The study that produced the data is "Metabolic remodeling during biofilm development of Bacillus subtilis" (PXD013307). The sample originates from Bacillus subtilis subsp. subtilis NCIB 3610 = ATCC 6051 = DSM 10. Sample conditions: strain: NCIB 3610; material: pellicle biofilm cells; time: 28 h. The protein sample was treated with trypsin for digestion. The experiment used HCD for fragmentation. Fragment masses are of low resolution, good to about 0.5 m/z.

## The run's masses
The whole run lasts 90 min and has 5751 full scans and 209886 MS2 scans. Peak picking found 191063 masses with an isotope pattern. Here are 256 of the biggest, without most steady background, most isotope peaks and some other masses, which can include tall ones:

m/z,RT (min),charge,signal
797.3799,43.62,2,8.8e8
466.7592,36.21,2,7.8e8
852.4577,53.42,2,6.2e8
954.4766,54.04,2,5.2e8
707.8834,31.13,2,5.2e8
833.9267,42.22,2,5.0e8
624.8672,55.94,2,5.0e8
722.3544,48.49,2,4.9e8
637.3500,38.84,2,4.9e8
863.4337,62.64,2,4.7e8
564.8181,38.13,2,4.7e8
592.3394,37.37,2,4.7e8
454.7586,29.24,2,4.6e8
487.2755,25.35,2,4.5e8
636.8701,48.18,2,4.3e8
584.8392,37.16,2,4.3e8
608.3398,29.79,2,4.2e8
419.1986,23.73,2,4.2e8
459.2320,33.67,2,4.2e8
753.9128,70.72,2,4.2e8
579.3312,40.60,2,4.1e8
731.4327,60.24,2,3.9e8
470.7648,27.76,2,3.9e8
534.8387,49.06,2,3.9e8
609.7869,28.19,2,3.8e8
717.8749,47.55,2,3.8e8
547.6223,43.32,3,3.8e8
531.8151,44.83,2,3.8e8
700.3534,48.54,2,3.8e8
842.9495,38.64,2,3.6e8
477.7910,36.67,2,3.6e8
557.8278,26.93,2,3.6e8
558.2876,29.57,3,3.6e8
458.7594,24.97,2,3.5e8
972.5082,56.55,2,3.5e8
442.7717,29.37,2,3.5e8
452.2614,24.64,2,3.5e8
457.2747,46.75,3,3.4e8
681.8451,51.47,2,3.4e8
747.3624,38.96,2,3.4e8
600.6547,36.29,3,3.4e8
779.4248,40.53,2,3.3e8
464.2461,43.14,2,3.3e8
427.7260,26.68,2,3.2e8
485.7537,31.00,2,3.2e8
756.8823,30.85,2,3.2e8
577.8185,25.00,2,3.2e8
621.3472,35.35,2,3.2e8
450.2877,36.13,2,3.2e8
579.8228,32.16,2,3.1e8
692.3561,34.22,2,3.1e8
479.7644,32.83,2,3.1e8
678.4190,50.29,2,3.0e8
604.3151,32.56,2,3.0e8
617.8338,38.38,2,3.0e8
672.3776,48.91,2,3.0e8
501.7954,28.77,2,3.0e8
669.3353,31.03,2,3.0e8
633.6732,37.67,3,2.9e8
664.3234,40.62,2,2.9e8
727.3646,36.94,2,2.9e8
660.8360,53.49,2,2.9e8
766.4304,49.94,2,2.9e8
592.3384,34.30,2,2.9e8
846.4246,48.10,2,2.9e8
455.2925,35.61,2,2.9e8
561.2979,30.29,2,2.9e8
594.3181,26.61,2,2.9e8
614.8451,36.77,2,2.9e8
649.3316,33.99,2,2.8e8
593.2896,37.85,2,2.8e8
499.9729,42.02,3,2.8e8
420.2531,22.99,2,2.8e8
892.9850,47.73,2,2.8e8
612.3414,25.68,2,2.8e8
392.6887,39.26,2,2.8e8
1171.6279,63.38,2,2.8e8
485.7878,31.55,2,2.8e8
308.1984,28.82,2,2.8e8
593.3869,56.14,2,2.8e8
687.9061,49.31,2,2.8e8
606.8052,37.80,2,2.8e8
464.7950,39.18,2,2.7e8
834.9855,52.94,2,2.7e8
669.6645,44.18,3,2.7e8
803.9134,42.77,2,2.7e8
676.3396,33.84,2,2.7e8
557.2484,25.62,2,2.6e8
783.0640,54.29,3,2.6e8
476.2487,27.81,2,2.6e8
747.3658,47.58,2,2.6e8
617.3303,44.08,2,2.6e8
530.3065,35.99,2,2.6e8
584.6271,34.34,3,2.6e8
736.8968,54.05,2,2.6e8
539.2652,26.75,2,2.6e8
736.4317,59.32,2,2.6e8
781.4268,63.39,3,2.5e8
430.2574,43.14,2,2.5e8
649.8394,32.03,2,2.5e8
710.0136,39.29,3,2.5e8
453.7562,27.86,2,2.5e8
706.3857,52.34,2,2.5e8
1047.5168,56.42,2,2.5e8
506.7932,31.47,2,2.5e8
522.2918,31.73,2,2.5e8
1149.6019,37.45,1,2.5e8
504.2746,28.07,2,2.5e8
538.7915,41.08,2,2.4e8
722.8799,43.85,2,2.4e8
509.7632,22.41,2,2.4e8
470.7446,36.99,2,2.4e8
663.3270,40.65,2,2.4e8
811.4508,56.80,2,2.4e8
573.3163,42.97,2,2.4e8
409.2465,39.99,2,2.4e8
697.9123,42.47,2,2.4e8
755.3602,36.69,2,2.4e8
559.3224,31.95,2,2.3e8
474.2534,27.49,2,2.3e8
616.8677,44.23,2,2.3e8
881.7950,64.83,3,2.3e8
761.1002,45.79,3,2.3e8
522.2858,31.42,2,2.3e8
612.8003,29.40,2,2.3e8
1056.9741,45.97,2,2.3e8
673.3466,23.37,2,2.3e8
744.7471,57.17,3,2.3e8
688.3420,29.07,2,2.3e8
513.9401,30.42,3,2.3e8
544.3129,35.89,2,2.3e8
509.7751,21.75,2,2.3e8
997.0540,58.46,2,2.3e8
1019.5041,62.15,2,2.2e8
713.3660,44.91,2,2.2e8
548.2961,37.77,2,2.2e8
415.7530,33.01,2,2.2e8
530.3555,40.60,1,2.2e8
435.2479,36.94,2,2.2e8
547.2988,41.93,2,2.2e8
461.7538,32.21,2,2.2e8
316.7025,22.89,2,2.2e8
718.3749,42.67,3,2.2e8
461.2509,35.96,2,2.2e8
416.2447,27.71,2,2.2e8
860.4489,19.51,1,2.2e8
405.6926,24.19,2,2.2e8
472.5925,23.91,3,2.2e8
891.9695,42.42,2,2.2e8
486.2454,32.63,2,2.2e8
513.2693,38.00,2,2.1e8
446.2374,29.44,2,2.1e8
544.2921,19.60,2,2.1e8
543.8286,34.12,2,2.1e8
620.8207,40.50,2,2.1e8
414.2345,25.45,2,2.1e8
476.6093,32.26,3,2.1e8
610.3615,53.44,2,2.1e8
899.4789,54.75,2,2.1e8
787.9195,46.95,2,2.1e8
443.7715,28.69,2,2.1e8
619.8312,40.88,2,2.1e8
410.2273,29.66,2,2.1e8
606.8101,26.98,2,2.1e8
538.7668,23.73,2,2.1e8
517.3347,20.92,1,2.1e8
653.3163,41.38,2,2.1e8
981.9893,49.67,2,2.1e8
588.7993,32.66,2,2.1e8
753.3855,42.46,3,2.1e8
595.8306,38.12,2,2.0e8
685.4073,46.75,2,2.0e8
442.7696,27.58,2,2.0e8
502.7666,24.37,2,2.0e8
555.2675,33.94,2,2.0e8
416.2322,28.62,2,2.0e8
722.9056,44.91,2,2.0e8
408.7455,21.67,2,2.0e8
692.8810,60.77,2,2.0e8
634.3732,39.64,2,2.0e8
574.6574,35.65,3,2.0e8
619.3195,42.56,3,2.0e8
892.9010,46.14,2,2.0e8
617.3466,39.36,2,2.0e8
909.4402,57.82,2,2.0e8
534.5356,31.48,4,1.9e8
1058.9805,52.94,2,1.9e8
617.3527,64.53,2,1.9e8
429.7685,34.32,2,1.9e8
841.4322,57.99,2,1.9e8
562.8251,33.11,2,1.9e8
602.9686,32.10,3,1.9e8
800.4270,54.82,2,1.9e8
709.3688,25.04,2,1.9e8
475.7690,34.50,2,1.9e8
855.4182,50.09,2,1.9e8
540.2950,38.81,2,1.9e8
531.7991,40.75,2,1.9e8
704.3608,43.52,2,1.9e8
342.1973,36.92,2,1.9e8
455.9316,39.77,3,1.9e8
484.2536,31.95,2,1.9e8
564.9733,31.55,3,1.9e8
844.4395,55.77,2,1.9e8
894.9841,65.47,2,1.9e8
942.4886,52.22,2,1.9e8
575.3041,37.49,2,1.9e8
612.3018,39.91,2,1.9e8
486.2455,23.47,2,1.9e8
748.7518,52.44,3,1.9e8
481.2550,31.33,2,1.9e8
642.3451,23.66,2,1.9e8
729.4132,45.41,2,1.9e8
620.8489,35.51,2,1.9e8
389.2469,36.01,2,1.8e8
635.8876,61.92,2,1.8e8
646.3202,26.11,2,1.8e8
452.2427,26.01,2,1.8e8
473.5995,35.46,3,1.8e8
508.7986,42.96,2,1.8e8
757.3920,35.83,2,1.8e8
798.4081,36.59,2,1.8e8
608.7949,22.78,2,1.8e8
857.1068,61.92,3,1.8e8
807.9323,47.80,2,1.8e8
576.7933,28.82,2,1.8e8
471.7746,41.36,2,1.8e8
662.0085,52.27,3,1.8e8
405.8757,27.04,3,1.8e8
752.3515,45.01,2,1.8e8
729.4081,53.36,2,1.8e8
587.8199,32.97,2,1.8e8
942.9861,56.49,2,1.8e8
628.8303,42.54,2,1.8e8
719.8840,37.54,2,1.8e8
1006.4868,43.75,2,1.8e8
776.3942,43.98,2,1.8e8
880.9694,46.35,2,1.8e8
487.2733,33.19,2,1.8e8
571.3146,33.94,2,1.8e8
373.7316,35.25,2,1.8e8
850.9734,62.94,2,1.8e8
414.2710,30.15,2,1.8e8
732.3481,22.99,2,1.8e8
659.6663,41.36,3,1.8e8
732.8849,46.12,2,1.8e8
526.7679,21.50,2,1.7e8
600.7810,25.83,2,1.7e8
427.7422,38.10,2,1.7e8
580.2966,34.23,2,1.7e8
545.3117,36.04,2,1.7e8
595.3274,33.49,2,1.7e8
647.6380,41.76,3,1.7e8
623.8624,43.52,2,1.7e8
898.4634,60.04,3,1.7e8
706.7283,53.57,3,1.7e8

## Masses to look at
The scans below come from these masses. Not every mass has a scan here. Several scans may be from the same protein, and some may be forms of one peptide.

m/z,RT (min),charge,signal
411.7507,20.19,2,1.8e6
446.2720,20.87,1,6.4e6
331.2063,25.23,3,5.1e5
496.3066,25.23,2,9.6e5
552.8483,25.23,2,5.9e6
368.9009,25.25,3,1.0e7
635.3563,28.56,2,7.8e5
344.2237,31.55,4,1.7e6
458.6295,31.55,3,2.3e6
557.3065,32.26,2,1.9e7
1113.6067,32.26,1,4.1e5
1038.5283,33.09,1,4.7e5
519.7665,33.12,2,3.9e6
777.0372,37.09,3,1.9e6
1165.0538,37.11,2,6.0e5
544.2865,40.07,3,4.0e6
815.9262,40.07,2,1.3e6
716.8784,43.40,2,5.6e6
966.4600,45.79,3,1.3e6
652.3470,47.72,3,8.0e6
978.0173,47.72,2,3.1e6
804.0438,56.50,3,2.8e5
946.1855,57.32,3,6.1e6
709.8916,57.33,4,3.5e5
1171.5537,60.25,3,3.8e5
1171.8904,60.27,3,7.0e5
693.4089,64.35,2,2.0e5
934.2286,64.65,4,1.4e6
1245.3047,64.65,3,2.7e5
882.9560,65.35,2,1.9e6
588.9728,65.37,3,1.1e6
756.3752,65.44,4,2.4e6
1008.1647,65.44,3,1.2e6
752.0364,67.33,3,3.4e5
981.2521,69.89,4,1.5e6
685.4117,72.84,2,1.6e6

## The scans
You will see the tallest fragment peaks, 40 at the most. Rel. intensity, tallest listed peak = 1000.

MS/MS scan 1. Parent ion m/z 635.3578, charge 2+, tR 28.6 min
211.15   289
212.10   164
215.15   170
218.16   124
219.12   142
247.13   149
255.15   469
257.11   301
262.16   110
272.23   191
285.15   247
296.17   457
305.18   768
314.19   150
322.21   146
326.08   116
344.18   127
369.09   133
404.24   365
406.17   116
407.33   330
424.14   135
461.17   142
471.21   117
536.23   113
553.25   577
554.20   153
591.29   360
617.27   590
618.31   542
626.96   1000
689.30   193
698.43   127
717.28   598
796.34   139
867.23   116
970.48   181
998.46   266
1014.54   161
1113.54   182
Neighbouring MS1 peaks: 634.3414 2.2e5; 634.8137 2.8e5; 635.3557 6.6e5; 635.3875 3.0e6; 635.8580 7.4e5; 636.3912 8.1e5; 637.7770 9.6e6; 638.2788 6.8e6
Explained peaks:
272.23	y2 +PR
553.25	y5 +PLA
796.34	y8 +GGE
1014.54	y10 +FA
1113.54	y11 +V
717.28	b7
998.46	b10 +PLA
326.08	y3-NH3
536.23	y5-NH3
689.30	a7
970.48	a10
554.20	y5 iso1
Leading candidate: RVFAGGEPLAPR [99%]
From: Plipastatin synthase subunit A (ppsA, P39845) (or a close relative)

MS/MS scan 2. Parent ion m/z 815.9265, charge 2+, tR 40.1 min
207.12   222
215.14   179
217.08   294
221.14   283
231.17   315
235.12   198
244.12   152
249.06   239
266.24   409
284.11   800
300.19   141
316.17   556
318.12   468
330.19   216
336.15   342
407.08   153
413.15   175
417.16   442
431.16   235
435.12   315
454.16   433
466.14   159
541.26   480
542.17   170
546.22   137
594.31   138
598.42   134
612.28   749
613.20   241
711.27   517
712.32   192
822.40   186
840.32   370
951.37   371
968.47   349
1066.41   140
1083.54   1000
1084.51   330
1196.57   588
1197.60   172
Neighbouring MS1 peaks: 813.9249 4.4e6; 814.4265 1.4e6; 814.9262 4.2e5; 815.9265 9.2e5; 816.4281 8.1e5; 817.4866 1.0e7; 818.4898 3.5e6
Explained peaks:
284.11	y2 +HK
454.16	y4 +GL
541.26	y5 +S
612.28	y6 +A
711.27	y7 +V
840.32	y8 +E
968.47	y9 +Q
1083.54	y10 +D
1196.57	y11 +L
435.12	b4
594.31	y6-H2O
822.40	y8-H2O
1066.41	y10-NH3
316.17	b3-H2O
417.16	b4-H2O
407.08	a4
542.17	y5 iso1
613.20	y6 iso1
712.32	y7 iso1
1084.51	y10 iso1
1197.60	y11 iso1
Leading candidate: VSFTLDQEVASGLHK [99%]
From: Plipastatin synthase subunit A (ppsA, P39845)

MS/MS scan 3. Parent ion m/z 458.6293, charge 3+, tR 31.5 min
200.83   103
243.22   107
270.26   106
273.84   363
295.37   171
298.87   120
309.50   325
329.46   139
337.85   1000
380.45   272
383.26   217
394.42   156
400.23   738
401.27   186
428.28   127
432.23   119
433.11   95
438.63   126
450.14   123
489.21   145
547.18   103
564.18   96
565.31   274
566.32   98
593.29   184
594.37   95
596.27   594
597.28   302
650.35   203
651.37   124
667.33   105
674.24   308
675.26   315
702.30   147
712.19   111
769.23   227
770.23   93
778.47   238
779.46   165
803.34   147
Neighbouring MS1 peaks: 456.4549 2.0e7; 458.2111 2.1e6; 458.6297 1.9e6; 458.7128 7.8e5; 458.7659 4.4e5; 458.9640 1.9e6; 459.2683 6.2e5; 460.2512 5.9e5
Explained peaks:
400.23	y4
596.27	y6 +PV
270.26	b2 +LR
383.26	b3 +I
593.29	b5 +PI
650.35	b6 +G
778.47	b7 +K
298.87	y6 2+ or y9 3+
565.31	a5 or b11 2+
401.27	y4 iso1
594.37	b5 iso1
597.28	y6 iso1
Leading candidate: LRIPIGKPVPGAR [50%]; or LRLPIGKPVPGAR [50%]
From: Plipastatin synthase subunit A (ppsA, P39845) (or a close relative)

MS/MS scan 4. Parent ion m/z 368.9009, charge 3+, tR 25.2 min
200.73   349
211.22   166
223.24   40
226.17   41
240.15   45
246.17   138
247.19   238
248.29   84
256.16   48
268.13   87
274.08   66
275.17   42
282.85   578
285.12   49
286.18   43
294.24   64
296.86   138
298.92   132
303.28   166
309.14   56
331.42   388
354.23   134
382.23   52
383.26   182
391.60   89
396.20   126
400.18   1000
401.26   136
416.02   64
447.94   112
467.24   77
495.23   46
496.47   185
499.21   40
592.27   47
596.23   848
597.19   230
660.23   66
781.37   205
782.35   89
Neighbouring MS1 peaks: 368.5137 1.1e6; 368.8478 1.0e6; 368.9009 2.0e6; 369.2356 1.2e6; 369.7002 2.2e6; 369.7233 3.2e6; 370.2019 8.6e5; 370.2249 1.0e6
Explained peaks:
246.17	y2 +AR
303.28	y3 +G
400.18	y4 +P
200.73	y4 2+
499.21	y5 +V
596.23	y6 +P
781.37	y8 +GK
391.60	y8 2+
447.94	y9 2+ +I
496.47	y10 2+ +P
331.42	y10 3+
211.22	b2 +IP
285.12	y3-H2O
383.26	y4-NH3
298.92	y6 2+ or y9 3+
401.26	y4 iso1
597.19	y6 iso1
782.35	y8 iso1
Leading candidate: IPIGKPVPGAR [50%]; or LPIGKPVPGAR [50%]
From: Plipastatin synthase subunit A (ppsA, P39845) (or a close relative)

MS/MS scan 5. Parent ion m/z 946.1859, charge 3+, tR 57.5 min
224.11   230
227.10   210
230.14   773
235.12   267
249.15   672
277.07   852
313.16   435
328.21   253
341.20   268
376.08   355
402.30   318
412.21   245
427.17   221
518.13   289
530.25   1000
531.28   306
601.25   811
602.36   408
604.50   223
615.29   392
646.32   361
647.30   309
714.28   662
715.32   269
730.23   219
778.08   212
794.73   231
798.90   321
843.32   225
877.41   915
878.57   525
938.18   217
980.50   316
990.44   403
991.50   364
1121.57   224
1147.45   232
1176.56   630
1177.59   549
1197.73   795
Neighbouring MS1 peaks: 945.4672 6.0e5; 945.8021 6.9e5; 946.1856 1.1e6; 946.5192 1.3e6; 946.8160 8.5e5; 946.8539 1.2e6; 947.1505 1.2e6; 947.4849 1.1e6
Explained peaks:
402.30	y4
530.25	y6 +GA
601.25	y7 +A
714.28	y8 +I
877.41	y9 +Y
990.44	y10 +L
1176.56	y12 +GE
794.73	y17 2+
277.07	b2 +LY
376.08	b3 +V
1121.57	b10
980.50	b19 2+
328.21	y3-NH3
249.15	a2
531.28	y6 iso1
602.36	y7 iso1
715.32	y8 iso1
878.57	y9 iso1
1177.59	y12 iso1
Leading candidate: LYVLDPHLAVQPSGVAGELYIAGAGVAR [90%]
From: Plipastatin synthase subunit A (ppsA, P39845) (or a close relative)

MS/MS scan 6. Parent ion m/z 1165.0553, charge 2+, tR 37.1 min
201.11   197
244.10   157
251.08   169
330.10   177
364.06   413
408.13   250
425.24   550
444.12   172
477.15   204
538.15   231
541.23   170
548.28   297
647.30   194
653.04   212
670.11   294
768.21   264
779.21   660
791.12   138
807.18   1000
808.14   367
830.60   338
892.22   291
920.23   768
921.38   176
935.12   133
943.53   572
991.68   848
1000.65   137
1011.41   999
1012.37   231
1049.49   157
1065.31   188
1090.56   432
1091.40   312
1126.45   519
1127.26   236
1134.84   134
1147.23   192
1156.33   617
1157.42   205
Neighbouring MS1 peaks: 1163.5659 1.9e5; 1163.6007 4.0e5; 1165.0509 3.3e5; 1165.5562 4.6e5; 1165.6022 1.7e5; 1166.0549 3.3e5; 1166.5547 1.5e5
Explained peaks:
425.24	y3 +SYR
538.15	y4 +I
768.21	y6 +TE
1011.41	y8 +NE
1126.45	y9 +D
830.60	y14 2+
943.53	y16 2+ +PE
1000.65	y17 2+ +N
1065.31	y18 2+ +E
201.11	b2 +AE
330.10	b3 +E
444.12	b4 +N
541.23	b5 +P
670.11	b6 +E
807.18	b7 +H
920.23	b8 +I
1090.56	b10 +AV
408.13	y3-NH3
653.04	b6-NH3
779.21	a7
892.22	a8
1156.33	prec-H2O 2+
808.14	b7 iso1
921.38	b8 iso1
1012.37	y8 iso1
1091.40	b10 iso1
1127.26	y9 iso1
Leading candidate: AEENPEHIAVIDNETEISYR [99%]
From: Plipastatin synthase subunit A (ppsA, P39845)

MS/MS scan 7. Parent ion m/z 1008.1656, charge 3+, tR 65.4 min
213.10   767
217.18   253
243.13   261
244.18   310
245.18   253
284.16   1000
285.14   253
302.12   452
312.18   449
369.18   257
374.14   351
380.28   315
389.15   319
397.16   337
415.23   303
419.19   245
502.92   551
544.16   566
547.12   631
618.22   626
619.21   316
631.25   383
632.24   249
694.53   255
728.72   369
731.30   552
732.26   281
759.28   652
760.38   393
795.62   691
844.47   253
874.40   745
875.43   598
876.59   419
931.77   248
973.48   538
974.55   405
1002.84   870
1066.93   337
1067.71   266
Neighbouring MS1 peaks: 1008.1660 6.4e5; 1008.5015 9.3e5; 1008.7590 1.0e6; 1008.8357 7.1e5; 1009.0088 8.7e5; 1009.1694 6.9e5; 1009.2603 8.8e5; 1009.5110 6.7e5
Explained peaks:
389.15	y3 +LTR
631.25	y5 +LE
759.28	y6 +K
380.28	y6 2+
874.40	y7 +D
973.48	y8 +V
1066.93	y17 2+
931.77	y23 3+
302.12	b3 +ETA
415.23	b4 +L
544.16	b5 +E
397.16	b4-H2O
760.38	y6 iso1
974.55	y8 iso1
Leading candidate: ETALEAFEHQDYPFEELVDKLELTR [90%]
From: Plipastatin synthase subunit A (ppsA, P39845)

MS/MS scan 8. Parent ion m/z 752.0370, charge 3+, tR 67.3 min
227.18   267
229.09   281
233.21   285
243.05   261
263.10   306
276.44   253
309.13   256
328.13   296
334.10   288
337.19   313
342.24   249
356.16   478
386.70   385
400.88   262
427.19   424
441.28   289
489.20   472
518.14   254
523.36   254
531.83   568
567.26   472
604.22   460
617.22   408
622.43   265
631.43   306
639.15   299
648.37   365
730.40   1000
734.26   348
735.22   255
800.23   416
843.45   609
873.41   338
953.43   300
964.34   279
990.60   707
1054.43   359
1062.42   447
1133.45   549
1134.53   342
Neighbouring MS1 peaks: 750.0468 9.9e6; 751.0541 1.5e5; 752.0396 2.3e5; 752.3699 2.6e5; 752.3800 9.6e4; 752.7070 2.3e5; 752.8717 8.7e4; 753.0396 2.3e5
Explained peaks:
489.20	y4
617.22	y5 +Q
309.13	y5 2+
730.40	y6 +L
843.45	y7 +I
990.60	y8 +F
334.10	b3 +DMS
604.22	b5 +RN
800.23	b7 +PV
400.88	b7 2+
1062.42	b9 +FD
531.83	b9 2+
1133.45	b10 +A
567.26	b10 2+
1054.43	b18 2+
229.09	b2-H2O
342.24	b6-H2O 2+
1134.53	b10 iso1
Leading candidate: DMSRNPVFDAMFILQNVEK [99%]
From: Plipastatin synthase subunit A (ppsA, P39845)

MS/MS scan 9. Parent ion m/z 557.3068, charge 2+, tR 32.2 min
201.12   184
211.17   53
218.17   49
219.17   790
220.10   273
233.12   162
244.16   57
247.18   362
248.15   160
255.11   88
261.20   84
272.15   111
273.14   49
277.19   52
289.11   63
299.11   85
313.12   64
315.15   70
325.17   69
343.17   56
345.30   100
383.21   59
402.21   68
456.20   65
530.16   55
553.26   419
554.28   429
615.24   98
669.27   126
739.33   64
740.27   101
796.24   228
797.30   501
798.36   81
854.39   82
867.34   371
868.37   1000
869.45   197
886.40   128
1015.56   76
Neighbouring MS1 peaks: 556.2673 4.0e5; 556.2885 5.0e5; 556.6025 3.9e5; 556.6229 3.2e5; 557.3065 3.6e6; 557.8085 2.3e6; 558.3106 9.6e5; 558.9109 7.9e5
Compared with scan 1, the neutral mass is about 156.10 Da lighter. Recurring here: that scan's y2, y5 and y8.
Explained peaks:
272.15	y2 +PR
343.17	y3 +A
456.20	y4 +L
553.26	y5 +P
277.19	y5 2+
739.33	y7 +GE
796.24	y8 +G
867.34	y9 +A
247.18	b2 +VF
255.11	y2-NH3
325.17	y3-H2O
219.17	a2
Leading candidate: VFAGGEPLAPR [99%]
From: Plipastatin synthase subunit A (ppsA, P39845) (or a close relative)

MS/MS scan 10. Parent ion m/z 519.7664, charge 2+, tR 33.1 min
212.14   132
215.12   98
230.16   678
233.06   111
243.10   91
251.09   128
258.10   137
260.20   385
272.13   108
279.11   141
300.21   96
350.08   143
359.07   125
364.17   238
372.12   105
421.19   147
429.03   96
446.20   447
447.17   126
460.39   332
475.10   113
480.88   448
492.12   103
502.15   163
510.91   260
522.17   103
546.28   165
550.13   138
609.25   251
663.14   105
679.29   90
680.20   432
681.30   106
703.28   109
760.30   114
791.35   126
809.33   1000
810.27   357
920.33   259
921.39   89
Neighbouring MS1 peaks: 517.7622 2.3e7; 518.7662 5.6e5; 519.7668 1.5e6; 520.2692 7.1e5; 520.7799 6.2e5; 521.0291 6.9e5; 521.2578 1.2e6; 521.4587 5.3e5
Explained peaks:
260.20	y2 +LK
446.20	y3 +W
609.25	y4 +Y
680.20	y5 +A
809.33	y6 +E
230.16	b2 +TQ
359.07	b3 +E
243.10	y2-NH3
791.35	y6-H2O
510.91	prec-H2O 2+
447.17	y3 iso1
681.30	y5 iso1
810.27	y6 iso1
Leading candidate: TQEAYWLK [99%]
From: Plipastatin synthase subunit A (ppsA, P39845)

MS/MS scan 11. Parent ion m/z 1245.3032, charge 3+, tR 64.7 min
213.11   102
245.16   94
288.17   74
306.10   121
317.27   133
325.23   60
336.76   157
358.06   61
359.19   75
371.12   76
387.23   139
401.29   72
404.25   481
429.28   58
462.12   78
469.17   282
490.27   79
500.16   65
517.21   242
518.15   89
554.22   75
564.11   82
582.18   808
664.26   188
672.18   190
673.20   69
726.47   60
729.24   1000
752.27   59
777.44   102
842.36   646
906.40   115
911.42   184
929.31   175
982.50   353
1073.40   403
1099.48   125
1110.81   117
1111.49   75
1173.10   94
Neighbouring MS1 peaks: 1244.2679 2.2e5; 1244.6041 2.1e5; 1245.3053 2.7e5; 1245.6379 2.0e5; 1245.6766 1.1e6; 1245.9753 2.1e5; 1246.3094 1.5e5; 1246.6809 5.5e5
Explained peaks:
288.17	y4 2+
672.18	y5 +P
336.76	y5 2+
582.18	y9 2+
726.47	y12 2+ +AAF
1111.49	y20 2+
306.10	b3 +FAS
842.36	b8
929.31	b9 +S
911.42	b9-H2O
490.27	a5
673.20	y5 iso1
Leading candidate: FASVLPQVSLIHGYGPTEATVDAAFYVLDPERDR [90%]
From: Plipastatin synthase subunit A (ppsA, P39845) (or a close relative)

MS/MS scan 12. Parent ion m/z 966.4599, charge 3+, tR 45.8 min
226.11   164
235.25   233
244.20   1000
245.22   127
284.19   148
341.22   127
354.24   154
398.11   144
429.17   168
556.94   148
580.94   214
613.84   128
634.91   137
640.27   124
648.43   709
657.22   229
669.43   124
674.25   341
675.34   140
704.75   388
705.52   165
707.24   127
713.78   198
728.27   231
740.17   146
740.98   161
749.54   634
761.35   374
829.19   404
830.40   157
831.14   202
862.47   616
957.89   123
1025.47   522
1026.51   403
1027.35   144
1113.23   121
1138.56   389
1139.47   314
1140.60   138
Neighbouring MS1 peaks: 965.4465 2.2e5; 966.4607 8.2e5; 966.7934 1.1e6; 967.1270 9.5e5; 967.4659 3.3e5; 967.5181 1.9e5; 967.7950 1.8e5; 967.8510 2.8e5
Explained peaks:
244.20	y2 +PK
429.17	y4 +GQ
674.25	y7 +GST
761.35	y8 +S
862.47	y9 +T
1025.47	y10 +Y
1138.56	y11 +I
728.27	b6
829.19	b7 +T
556.94	b10 2+ +PAD
613.84	b12 2+ +GG
713.78	b14 2+ +SL
749.54	b15 2+ +A
831.14	b16 2+ +Y
226.11	y2-H2O
354.24	y3-H2O
704.75	b14-H2O 2+
657.22	b13 2+ or y7-NH3
675.34	y7 iso1
1026.51	y10 iso1
1139.47	y11 iso1
Leading candidate: AENHEFTPADGGSLAYVIYTSGSTGQPK [99%]
From: Plipastatin synthase subunit A (ppsA, P39845)

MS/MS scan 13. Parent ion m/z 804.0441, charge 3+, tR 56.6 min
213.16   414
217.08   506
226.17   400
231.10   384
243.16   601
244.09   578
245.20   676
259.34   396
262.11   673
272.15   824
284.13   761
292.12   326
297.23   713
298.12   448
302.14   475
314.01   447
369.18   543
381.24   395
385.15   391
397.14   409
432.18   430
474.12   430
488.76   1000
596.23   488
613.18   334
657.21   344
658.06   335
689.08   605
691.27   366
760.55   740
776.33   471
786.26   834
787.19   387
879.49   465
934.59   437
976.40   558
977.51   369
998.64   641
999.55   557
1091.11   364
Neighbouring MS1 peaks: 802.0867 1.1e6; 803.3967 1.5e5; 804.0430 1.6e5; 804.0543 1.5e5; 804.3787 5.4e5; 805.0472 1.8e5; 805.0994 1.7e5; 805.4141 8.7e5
Against scan 7, the neutral mass is about 612.36 Da lighter. The peaks in common include scan 7's b3. Moved by the same mass, divided by the ion's charge: scan 7's y7 to 262.11 (y2 here), y17 2+ to 760.55 (y12 2+ here).
Explained peaks:
262.11	y2 +DK
474.12	y4 +LV
879.49	y7 +FEE
976.40	y8 +P
760.55	y12 2+
998.64	y16 2+
231.10	b2 +ET
302.14	b3 +A
977.51	y8 iso1
Leading candidate: ETALEAFEHQDYPFEELVDK [90%]
From: Plipastatin synthase subunit A (ppsA, P39845)

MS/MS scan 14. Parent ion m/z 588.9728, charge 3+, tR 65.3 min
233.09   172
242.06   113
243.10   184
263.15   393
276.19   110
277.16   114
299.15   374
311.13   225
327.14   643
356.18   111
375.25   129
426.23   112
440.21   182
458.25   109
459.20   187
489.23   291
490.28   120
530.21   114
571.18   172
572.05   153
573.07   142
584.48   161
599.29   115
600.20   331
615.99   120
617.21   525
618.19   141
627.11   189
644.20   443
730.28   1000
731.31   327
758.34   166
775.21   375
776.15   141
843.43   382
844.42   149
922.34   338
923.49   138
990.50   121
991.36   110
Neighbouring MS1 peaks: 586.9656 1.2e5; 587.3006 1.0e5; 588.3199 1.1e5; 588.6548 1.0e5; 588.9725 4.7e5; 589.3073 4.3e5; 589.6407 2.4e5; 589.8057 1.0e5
Against scan 8, the neutral mass is about 489.19 Da lighter. Recurring here: scan 8's y4, y5, y6, y7 and y8. Shifted by that mass: scan 8's b7 to 311.13 (b3 here), b10 to 644.20 (b6 here).
Explained peaks:
276.19	y2 +EK
375.25	y3 +V
489.23	y4 +N
617.21	y5 +Q
730.28	y6 +L
843.43	y7 +I
990.50	y8 +F
311.13	b3 +NPV
458.25	b4 +F
644.20	b6 +DA
775.21	b7 +M
922.34	b8 +F
599.29	y5-H2O
600.20	y5-NH3
440.21	b4-H2O
627.11	b6-NH3
490.28	y4 iso1
618.19	y5 iso1
731.31	y6 iso1
776.15	b7 iso1
844.42	y7 iso1
923.49	b8 iso1
Leading candidate: NPVFDAMFILQNVEK [99%]
From: Plipastatin synthase subunit A (ppsA, P39845)

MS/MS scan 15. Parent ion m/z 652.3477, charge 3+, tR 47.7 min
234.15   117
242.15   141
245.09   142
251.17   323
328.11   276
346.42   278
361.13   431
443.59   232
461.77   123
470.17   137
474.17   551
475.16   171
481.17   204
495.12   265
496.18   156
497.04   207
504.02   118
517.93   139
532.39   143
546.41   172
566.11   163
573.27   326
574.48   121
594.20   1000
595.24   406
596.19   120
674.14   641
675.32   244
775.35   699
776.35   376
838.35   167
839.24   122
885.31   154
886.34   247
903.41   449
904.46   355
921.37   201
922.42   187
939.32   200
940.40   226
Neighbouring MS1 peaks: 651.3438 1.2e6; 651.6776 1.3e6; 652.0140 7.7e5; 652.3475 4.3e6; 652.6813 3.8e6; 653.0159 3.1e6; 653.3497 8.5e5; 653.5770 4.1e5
Explained peaks:
361.13	y3 +GER
474.17	y4 +L
573.27	y5 +V
674.14	y6 +T
775.35	y7 +T
903.41	y8 +Q
251.17	b2 +IH
495.12	b4 +DE
594.20	b5 +V
838.35	b7 +PF
939.32	b8 +T
470.17	b8 2+
886.34	y8-NH3
517.93	b9-H2O 2+
921.37	y16 2+ or b8-H2O
475.16	y4 iso1
595.24	b5 iso1
675.32	y6 iso1
776.35	y7 iso1
Leading candidate: IHDEVPFTLQTTVLGER [99%]
From: Plipastatin synthase subunit A (ppsA, P39845)

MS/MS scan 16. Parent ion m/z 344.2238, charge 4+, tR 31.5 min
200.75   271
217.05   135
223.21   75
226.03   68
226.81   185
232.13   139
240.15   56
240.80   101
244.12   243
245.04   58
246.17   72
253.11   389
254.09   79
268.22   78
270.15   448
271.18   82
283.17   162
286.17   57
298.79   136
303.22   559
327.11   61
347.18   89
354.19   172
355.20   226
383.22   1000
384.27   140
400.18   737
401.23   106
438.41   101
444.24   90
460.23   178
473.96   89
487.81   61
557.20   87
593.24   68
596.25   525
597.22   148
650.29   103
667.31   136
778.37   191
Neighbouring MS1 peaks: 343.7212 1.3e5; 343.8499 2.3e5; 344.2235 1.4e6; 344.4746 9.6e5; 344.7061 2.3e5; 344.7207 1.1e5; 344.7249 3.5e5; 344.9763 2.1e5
Explained peaks:
246.17	y2 +AR
303.22	y3 +G
400.18	y4 +P
200.75	y4 2+
596.25	y6 +PV
298.79	y6 2+
270.15	b2 +LR
383.22	b3 +I
240.80	b4 2+ +P
593.24	b5 +I
650.29	b6 +G
778.37	b7 +K
438.41	b8 2+ +P
286.17	y3-NH3
253.11	b2-NH3
355.20	a3
384.27	b3 iso1
401.23	y4 iso1
597.22	y6 iso1
Leading candidate: LRIPIGKPVPGAR [50%]; or LRLPIGKPVPGAR [50%]
From: Plipastatin synthase subunit A (ppsA, P39845) (or a close relative)

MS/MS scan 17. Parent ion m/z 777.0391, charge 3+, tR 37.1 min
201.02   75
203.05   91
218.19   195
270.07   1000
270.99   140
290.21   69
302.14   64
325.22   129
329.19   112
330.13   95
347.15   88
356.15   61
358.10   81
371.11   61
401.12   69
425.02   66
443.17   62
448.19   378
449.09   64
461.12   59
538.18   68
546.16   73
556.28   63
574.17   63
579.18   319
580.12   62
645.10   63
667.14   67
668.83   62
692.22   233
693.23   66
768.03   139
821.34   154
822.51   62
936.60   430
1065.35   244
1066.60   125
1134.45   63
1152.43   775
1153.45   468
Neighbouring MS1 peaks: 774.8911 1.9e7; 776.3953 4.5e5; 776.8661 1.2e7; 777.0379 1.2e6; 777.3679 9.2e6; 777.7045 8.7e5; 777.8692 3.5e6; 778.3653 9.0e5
The same neutral mass as scan 6, at another charge and at about the same time. Shared peaks include that scan's b2, y3, y4, y6 and y18 2+.
Explained peaks:
425.02	y3 +SYR
538.18	y4 +I
270.07	y4 2+
667.14	y5 +E
768.03	y6 +T
1065.35	y18 2+
201.02	b2 +AE
821.34	y14-H2O 2+
302.14	a3
Leading candidate: AEENPEHIAVIDNETEISYR [90%]
From: Plipastatin synthase subunit A (ppsA, P39845)

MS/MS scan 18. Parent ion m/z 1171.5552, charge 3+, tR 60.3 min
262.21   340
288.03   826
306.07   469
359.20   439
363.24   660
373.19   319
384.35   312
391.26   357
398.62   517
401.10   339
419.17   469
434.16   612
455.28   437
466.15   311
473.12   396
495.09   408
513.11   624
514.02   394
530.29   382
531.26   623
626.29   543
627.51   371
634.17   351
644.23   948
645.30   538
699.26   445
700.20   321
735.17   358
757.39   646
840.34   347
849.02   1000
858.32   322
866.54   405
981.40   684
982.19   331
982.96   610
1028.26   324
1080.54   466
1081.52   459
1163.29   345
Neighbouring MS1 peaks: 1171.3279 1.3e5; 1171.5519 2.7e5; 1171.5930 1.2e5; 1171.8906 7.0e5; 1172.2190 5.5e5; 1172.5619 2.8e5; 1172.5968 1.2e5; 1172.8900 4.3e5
Explained peaks:
363.24	y3 +SEK
434.16	y4 +A
634.17	y6 +SL
735.17	y7 +T
866.54	y8 +M
981.40	y9 +D
1080.54	y10 +V
1028.26	y19 2+
531.26	b6
644.23	b7 +L
757.39	b8 +L
858.32	b9 +T
Leading candidate: DSGASLLLTQPGC[+57.0215]SAPNFSGETLEVDMTSLASEK [90%]
From: Plipastatin synthase subunit A (ppsA, P39845)

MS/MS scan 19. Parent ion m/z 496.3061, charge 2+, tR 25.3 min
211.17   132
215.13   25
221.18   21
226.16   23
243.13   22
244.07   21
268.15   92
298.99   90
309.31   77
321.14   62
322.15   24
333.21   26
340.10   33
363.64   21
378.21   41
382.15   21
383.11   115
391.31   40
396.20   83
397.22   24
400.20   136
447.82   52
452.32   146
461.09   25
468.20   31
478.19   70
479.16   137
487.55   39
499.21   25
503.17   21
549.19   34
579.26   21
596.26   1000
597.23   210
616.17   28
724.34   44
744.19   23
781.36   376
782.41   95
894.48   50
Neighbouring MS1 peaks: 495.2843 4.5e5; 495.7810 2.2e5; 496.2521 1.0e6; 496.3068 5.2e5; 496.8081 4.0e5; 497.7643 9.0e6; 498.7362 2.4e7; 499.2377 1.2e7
Explained peaks:
400.20	y4
499.21	y5 +V
596.26	y6 +P
298.99	y6 2+
724.34	y7 +K
781.36	y8 +G
391.31	y8 2+
894.48	y9 +I
447.82	y9 2+
211.17	b2 +PI
268.15	b3 +G
396.20	b4 +K
382.15	y4-H2O
383.11	y4-NH3
579.26	y6-NH3
378.21	b4-H2O
397.22	b4 iso1
597.23	y6 iso1
782.41	y8 iso1
Leading candidate: PIGKPVPGAR [99%]
From: Plipastatin synthase subunit A (ppsA, P39845) (or a close relative)

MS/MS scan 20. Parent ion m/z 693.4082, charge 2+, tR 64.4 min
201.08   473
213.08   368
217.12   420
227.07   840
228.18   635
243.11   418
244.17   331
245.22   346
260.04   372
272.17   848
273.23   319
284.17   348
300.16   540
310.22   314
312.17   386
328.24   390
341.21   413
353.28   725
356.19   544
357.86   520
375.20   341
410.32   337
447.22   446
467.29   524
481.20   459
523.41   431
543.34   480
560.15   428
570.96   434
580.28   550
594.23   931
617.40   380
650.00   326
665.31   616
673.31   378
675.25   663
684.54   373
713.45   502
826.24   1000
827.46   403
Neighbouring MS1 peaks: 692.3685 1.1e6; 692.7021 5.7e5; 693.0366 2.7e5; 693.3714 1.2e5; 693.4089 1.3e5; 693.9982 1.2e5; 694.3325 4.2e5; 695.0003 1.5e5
Explained peaks:
260.04	y2 +LK
543.34	y5 +LAV
713.45	y7 +AV
650.00	y12 2+
300.16	b3 +SPD
447.22	b4 +M[+15.9949]
560.15	b5 +L
673.31	b6 +I
341.21	y3-H2O
272.17	a3
684.54	prec-H2O 2+
Leading candidate: SPDM[+15.9949]LIAVLAVLK [99%]
From: Plipastatin synthase subunit A (ppsA, P39845) (or a close relative)

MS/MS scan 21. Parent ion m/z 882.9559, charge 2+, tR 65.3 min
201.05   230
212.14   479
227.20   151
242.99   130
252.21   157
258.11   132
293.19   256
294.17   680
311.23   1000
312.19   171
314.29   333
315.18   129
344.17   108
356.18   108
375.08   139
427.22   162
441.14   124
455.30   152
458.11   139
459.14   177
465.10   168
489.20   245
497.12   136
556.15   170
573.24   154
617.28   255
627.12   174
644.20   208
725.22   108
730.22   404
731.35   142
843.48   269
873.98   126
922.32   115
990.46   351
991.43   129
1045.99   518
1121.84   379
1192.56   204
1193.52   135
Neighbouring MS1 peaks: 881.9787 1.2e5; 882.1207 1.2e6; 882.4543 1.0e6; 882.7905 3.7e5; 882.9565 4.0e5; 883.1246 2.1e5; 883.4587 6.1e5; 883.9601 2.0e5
The same neutral mass as scan 14, at another charge and at about the same time. Recurring here: that scan's b6, b8, y3, y4, y5, y6, y7 and y8.
Explained peaks:
375.08	y3 +VEK
489.20	y4 +N
617.28	y5 +Q
730.22	y6 +L
843.48	y7 +I
990.46	y8 +F
1121.84	y9 +M
1192.56	y10 +A
212.14	b2 +NP
311.23	b3 +V
458.11	b4 +F
573.24	b5 +D
644.20	b6 +A
922.32	b8 +MF
258.11	y2-H2O
293.19	b3-H2O
294.17	b3-NH3
441.14	b4-NH3
556.15	b5-NH3
627.12	b6-NH3
873.98	prec-H2O 2+
731.35	y6 iso1
991.43	y8 iso1
1193.52	y10 iso1
Leading candidate: NPVFDAMFILQNVEK [99%]
From: Plipastatin synthase subunit A (ppsA, P39845)

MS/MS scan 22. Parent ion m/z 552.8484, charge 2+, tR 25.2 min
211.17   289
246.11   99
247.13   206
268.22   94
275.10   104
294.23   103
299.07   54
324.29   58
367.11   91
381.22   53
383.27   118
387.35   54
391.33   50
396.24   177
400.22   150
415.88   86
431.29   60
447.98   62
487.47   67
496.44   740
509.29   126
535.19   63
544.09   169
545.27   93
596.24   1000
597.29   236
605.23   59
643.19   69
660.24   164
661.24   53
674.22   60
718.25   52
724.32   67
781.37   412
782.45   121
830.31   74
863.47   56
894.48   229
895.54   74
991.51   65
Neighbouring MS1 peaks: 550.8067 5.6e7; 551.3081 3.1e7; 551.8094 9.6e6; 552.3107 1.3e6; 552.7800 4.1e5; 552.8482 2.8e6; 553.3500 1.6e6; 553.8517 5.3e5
Explained peaks:
246.11	y2 +AR
400.22	y4 +PG
596.24	y6 +PV
724.32	y7 +K
781.37	y8 +G
391.33	y8 2+
894.48	y9 +I
447.98	y9 2+
991.51	y10 +P
496.44	y10 2+
211.17	b2 +IP
324.29	b3 +I
381.22	b4 +G
509.29	b5 +K
544.09	prec-H2O 2+
597.29	y6 iso1
782.45	y8 iso1
895.54	y9 iso1
Leading candidate: IPIGKPVPGAR [50%]; or LPIGKPVPGAR [50%]
From: Plipastatin synthase subunit A (ppsA, P39845) (or a close relative)

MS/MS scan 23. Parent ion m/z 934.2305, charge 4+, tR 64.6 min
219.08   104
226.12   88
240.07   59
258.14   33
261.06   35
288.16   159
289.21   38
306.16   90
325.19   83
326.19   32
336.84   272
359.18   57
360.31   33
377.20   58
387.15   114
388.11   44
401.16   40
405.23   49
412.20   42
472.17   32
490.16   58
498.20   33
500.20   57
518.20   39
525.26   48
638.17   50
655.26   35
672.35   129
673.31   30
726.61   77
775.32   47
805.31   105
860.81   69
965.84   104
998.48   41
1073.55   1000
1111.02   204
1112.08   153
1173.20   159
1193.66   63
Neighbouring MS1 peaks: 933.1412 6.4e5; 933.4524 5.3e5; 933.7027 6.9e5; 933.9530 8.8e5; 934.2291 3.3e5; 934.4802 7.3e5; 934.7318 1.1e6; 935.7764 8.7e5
The same neutral mass as scan 11, in a different charge state and at about the same time. Recurring here: that scan's b3, y5 and y5 2+.
Explained peaks:
672.35	y5
336.84	y5 2+
219.08	b2 +FA
306.16	b3 +S
405.23	b4 +V
518.20	b5 +L
387.15	b4-H2O
377.20	a4
288.16	b3-H2O or y4 2+
673.31	y5 iso1
Leading candidate: FASVLPQVSLIHGYGPTEATVDAAFYVLDPERDR [90%]
From: Plipastatin synthase subunit A (ppsA, P39845) (or a close relative)

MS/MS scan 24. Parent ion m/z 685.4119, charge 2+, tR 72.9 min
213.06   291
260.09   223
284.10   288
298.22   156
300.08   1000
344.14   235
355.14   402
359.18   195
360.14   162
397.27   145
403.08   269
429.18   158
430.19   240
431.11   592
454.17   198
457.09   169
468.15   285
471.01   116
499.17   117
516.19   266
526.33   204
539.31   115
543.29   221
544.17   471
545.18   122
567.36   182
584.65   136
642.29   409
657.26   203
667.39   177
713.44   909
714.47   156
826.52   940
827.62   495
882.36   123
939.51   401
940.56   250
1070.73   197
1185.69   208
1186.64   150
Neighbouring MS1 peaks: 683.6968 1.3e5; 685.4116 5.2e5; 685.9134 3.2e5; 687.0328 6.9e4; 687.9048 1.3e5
Relative to scan 20, the neutral mass is about 15.99 Da lighter. Recurring here: that scan's b3, y2, y5 and y7. Moved by the same mass: that scan's b4 to 431.11, b5 to 544.17, b6 to 657.26.
Explained peaks:
260.09	y2 +LK
359.18	y3 +V
430.19	y4 +A
543.29	y5 +L
642.29	y6 +V
713.44	y7 +A
826.52	y8 +I
939.51	y9 +L
1070.73	y10 +M
1185.69	y11 +D
300.08	b3 +SPD
431.11	b4 +M
544.17	b5 +L
657.26	b6 +I
526.33	y5-NH3
403.08	a4
516.19	a5
545.18	b5 iso1
714.47	y7 iso1
827.62	y8 iso1
1186.64	y11 iso1
Leading candidate: SPDMLIAVLAVLK [99%]
From: Plipastatin synthase subunit A (ppsA, P39845) (or a close relative)

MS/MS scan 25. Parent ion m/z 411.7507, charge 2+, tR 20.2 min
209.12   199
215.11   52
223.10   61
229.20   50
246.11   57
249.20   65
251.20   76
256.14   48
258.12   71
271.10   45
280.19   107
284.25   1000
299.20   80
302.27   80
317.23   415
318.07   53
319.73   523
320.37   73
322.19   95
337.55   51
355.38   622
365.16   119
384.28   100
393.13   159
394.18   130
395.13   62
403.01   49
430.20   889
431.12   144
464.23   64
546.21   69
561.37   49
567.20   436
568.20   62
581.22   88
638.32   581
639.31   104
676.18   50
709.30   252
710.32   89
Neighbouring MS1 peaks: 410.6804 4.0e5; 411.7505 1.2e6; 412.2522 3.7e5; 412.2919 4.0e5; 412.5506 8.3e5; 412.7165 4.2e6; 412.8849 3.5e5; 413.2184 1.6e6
Explained peaks:
246.11	y2 +AR
317.23	y3 +A
430.20	y4 +L
567.20	y5 +H
284.25	y5 2+
638.32	y6 +A
319.73	y6 2+
709.30	y7 +A
355.38	y7 2+
256.14	b3 +LAA
393.13	b4 +H
299.20	y3-H2O
365.16	a4
431.12	y4 iso1
568.20	y5 iso1
639.31	y6 iso1
710.32	y7 iso1
Leading candidate: LAAHLAAR [99%]
From: Plipastatin synthase subunit A (ppsA, P39845) (or a close relative)

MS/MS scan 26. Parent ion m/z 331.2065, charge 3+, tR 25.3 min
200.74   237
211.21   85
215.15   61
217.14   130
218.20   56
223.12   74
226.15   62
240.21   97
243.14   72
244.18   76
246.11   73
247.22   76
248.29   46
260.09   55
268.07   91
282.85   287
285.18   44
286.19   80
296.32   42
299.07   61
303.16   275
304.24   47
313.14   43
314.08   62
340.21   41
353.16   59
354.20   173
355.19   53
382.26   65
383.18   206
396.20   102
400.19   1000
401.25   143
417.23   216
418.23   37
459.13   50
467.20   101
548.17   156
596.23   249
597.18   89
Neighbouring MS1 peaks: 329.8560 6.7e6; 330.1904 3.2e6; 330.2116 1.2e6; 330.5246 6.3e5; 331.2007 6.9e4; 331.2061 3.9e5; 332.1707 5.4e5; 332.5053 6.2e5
The same neutral mass as scan 19, at another charge and at about the same time. Recurring here: that scan's b2, b3, b4, y4 and y6.
Explained peaks:
246.11	y2 +AR
303.16	y3 +G
400.19	y4 +P
200.74	y4 2+
596.23	y6 +PV
211.21	b2 +PI
268.07	b3 +G
396.20	b4 +K
247.22	b5 2+ +P
383.18	y4-NH3
240.21	a3
401.25	y4 iso1
597.18	y6 iso1
Leading candidate: PIGKPVPGAR [99%]
From: Plipastatin synthase subunit A (ppsA, P39845) (or a close relative)

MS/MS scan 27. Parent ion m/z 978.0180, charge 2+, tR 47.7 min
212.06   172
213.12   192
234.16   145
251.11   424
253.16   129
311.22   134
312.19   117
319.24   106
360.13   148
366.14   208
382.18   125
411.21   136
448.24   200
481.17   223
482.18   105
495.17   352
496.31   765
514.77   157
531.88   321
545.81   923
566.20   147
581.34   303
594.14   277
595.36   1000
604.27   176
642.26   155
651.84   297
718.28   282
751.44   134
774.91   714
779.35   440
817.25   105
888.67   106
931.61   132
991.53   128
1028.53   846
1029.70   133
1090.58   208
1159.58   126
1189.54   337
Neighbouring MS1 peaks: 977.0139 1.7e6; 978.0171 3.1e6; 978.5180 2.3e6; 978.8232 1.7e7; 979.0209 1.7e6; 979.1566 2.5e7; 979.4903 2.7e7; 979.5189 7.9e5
Same neutral mass as scan 15, at another charge and at about the same time. Shared peaks include that scan's b2, b4 and b5.
Explained peaks:
251.11	b2 +IH
366.14	b3 +D
495.17	b4 +E
594.14	b5 +V
566.20	a5
Leading candidate: IHDEVPFTLQTTVLGER [90%]
From: Plipastatin synthase subunit A (ppsA, P39845)

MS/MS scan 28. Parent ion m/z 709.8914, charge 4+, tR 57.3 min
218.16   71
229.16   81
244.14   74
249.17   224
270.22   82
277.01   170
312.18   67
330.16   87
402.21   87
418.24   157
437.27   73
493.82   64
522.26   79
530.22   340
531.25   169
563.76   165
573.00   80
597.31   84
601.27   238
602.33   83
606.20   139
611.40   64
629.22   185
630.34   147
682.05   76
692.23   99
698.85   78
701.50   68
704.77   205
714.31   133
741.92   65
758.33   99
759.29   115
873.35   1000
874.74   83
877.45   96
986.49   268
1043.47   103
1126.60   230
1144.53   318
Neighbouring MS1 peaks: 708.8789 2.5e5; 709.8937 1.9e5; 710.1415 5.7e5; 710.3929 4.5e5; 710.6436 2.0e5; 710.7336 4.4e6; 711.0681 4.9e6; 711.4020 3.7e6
Same neutral mass as scan 5, in a different charge state and at about the same time. Recurring here: scan 5's b2, y4, y6, y7, y8 and y9.
Explained peaks:
402.21	y4
530.22	y6 +GA
601.27	y7 +A
714.31	y8 +I
877.45	y9 +Y
277.01	b2 +LY
701.50	b6
229.16	y2-NH3
249.17	a2
602.33	y7 iso1
Leading candidate: LYVLDPHLAVQPSGVAGELYIAGAGVAR [90%]
From: Plipastatin synthase subunit A (ppsA, P39845) (or a close relative)

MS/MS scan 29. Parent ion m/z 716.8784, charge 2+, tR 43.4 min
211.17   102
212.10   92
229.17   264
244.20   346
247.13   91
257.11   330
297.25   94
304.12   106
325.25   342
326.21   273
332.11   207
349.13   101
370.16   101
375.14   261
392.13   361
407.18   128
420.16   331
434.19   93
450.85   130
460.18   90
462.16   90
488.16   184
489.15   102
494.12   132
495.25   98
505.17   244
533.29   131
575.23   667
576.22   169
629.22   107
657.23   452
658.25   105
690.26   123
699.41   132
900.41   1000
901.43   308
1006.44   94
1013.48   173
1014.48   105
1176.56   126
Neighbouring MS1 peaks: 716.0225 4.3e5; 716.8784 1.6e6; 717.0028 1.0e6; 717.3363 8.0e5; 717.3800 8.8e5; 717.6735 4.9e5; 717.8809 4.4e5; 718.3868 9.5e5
Explained peaks:
244.20	y2 +PK
407.18	y3 +Y
575.23	y5 +PA
690.26	y6 +D
900.41	y8 +PL
450.85	y8 2+
1013.48	y9 +L
1176.56	y10 +Y
257.11	b4
420.16	b5 +Y
533.29	b6 +L
460.18	y4-H2O
229.17	a4
392.13	a5
505.17	a6
576.22	y5 iso1
901.43	y8 iso1
1014.48	y9 iso1
Leading candidate: AGGAYLPLDPAYPK [99%]
From: Plipastatin synthase subunit A (ppsA, P39845) (or a close relative)

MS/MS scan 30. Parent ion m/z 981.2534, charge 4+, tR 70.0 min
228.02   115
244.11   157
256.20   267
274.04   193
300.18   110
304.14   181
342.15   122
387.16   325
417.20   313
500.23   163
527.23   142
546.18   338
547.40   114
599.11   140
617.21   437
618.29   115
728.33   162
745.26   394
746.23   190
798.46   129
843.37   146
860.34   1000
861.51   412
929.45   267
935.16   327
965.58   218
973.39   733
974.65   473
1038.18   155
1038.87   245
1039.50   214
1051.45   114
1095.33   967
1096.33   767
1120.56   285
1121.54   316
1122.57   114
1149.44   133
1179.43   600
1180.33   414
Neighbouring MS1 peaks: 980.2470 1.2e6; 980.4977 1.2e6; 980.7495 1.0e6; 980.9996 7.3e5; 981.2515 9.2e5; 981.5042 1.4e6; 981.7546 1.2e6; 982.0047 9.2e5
Explained peaks:
304.14	y2 +ER
417.20	y3 +I
546.18	y4 +E
617.21	y5 +A
745.26	y6 +Q
860.34	y7 +D
973.39	y8 +L
1120.56	y9 +F
274.04	b3 +DSA
387.16	b4 +L
500.23	b5 +I
798.46	b8 +VQA
1038.87	b19 2+
1095.33	b20 2+ +I
935.16	b26 3+
728.33	y6-NH3
843.37	y7-NH3
300.18	b6 2+ or y5-H2O 2+
1179.43	y31 3+ or b22 2+
618.29	y5 iso1
746.23	y6 iso1
861.51	y7 iso1
Leading candidate: DSALIVQAIHQENVTTAHFIPAMLNSFLDQAEIER [90%]
From: Plipastatin synthase subunit A (ppsA, P39845) (or a close relative)

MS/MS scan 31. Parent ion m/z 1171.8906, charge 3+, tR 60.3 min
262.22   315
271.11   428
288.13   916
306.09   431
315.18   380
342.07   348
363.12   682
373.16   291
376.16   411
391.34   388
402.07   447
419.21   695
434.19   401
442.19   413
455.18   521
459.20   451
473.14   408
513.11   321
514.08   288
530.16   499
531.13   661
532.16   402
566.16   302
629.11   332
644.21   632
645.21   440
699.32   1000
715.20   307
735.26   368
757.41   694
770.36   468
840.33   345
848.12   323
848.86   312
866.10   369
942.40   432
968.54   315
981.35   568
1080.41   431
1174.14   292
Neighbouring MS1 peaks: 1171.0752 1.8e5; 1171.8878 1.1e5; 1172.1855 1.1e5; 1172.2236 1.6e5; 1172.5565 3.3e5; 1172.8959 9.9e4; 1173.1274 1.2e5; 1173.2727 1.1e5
Explained peaks:
363.12	y3 +SEK
434.19	y4 +A
735.26	y7 +TSL
981.35	y9 +DM
1080.41	y10 +V
531.13	b6
644.21	b7 +L
757.41	b8 +L
513.11	b6-H2O
840.33	b9-H2O
Leading candidate: DSGASLLLTQPGC[+57.0215]SAPNFSGETLEVDMTSLASEK picked at isotope +1 [90%]
From: Plipastatin synthase subunit A (ppsA, P39845)

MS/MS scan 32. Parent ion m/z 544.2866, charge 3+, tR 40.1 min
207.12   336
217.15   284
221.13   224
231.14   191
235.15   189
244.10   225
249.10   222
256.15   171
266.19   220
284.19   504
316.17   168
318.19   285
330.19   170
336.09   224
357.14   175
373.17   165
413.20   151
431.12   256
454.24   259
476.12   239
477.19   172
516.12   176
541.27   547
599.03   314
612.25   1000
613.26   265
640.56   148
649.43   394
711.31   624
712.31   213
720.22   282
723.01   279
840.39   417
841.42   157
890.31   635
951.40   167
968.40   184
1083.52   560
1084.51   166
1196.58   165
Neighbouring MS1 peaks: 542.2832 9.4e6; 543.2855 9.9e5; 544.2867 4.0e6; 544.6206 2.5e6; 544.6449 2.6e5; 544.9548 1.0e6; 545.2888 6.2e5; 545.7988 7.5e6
Same neutral mass as scan 2, at another charge and at about the same time. The peaks in common include scan 2's y4, y5, y6, y7, y8, y9, y10 and y11.
Explained peaks:
284.19	y2 +HK
454.24	y4 +GL
541.27	y5 +S
612.25	y6 +A
711.31	y7 +V
840.39	y8 +E
968.40	y9 +Q
1083.52	y10 +D
1196.58	y11 +L
599.03	y11 2+
649.43	y12 2+ +T
723.01	y13 2+ +F
266.19	y2-H2O
316.17	b3-H2O
613.26	y6 iso1
712.31	y7 iso1
841.42	y8 iso1
1084.51	y10 iso1
Leading candidate: VSFTLDQEVASGLHK [99%]
From: Plipastatin synthase subunit A (ppsA, P39845)

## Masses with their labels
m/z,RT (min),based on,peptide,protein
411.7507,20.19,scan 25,LAAHLAAR,ppsA (or a close relative)
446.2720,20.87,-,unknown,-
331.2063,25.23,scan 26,PIGKPVPGAR,ppsA (or a close relative)
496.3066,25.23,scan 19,PIGKPVPGAR,ppsA (or a close relative)
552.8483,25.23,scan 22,IPIGKPVPGAR (I or L uncertain),ppsA (or a close relative)
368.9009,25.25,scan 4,IPIGKPVPGAR (I or L uncertain),ppsA (or a close relative)
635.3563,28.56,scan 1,RVFAGGEPLAPR,ppsA (or a close relative)
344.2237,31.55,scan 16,LRIPIGKPVPGAR (I or L uncertain),ppsA (or a close relative)
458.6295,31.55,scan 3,LRIPIGKPVPGAR (I or L uncertain),ppsA (or a close relative)
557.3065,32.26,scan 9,VFAGGEPLAPR,ppsA (or a close relative)
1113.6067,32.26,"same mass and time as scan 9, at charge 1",VFAGGEPLAPR,ppsA (or a close relative)
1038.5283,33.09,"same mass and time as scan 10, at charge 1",TQEAYWLK,ppsA
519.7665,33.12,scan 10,TQEAYWLK,ppsA
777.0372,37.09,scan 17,AEENPEHIAVIDNETEISYR,ppsA
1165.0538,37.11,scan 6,AEENPEHIAVIDNETEISYR,ppsA
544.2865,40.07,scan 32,VSFTLDQEVASGLHK,ppsA
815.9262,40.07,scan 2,VSFTLDQEVASGLHK,ppsA
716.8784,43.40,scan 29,AGGAYLPLDPAYPK,ppsA (or a close relative)
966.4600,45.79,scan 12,AENHEFTPADGGSLAYVIYTSGSTGQPK,ppsA
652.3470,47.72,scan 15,IHDEVPFTLQTTVLGER,ppsA
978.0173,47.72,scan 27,IHDEVPFTLQTTVLGER,ppsA
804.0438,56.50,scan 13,ETALEAFEHQDYPFEELVDK,ppsA
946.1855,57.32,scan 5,LYVLDPHLAVQPSGVAGELYIAGAGVAR,ppsA (or a close relative)
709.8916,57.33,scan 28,LYVLDPHLAVQPSGVAGELYIAGAGVAR,ppsA (or a close relative)
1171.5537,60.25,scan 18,DSGASLLLTQPGC[+57.0215]SAPNFSGETLEVDMTSLASEK,ppsA
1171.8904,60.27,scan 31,DSGASLLLTQPGC[+57.0215]SAPNFSGETLEVDMTSLASEK picked at isotope +1,ppsA
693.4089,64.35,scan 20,SPDM[+15.9949]LIAVLAVLK,ppsA (or a close relative)
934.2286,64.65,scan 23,FASVLPQVSLIHGYGPTEATVDAAFYVLDPERDR,ppsA (or a close relative)
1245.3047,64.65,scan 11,FASVLPQVSLIHGYGPTEATVDAAFYVLDPERDR,ppsA (or a close relative)
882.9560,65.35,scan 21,NPVFDAMFILQNVEK,ppsA
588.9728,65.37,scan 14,NPVFDAMFILQNVEK,ppsA
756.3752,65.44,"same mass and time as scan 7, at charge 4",ETALEAFEHQDYPFEELVDKLELTR,ppsA
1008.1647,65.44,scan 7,ETALEAFEHQDYPFEELVDKLELTR,ppsA
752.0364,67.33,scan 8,DMSRNPVFDAMFILQNVEK,ppsA
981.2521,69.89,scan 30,DSALIVQAIHQENVTTAHFIPAMLNSFLDQAEIER,ppsA (or a close relative)
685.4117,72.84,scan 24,SPDMLIAVLAVLK,ppsA (or a close relative)

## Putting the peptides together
- Scans 1, 2, 3, 4, 5, 6, 7, 8, 9, 10, 11, 12, 13, 14, 15, 16, 17, 18, 19, 20, 21, 22, 23, 24, 25, 26, 27, 28, 29, 30, 31 and 32: 21 peptides of Plipastatin synthase subunit A (ppsA, P39845). These scans cover residues 496-503, 518-544, 553-614, 677-711, 720-731, 736-769, 772-812, 1121-1137, 1227-1234, 1262-1276, 1352-1395 and 1508-1527 of its 2561 residues. 11 of the peptides could also come from a close relative.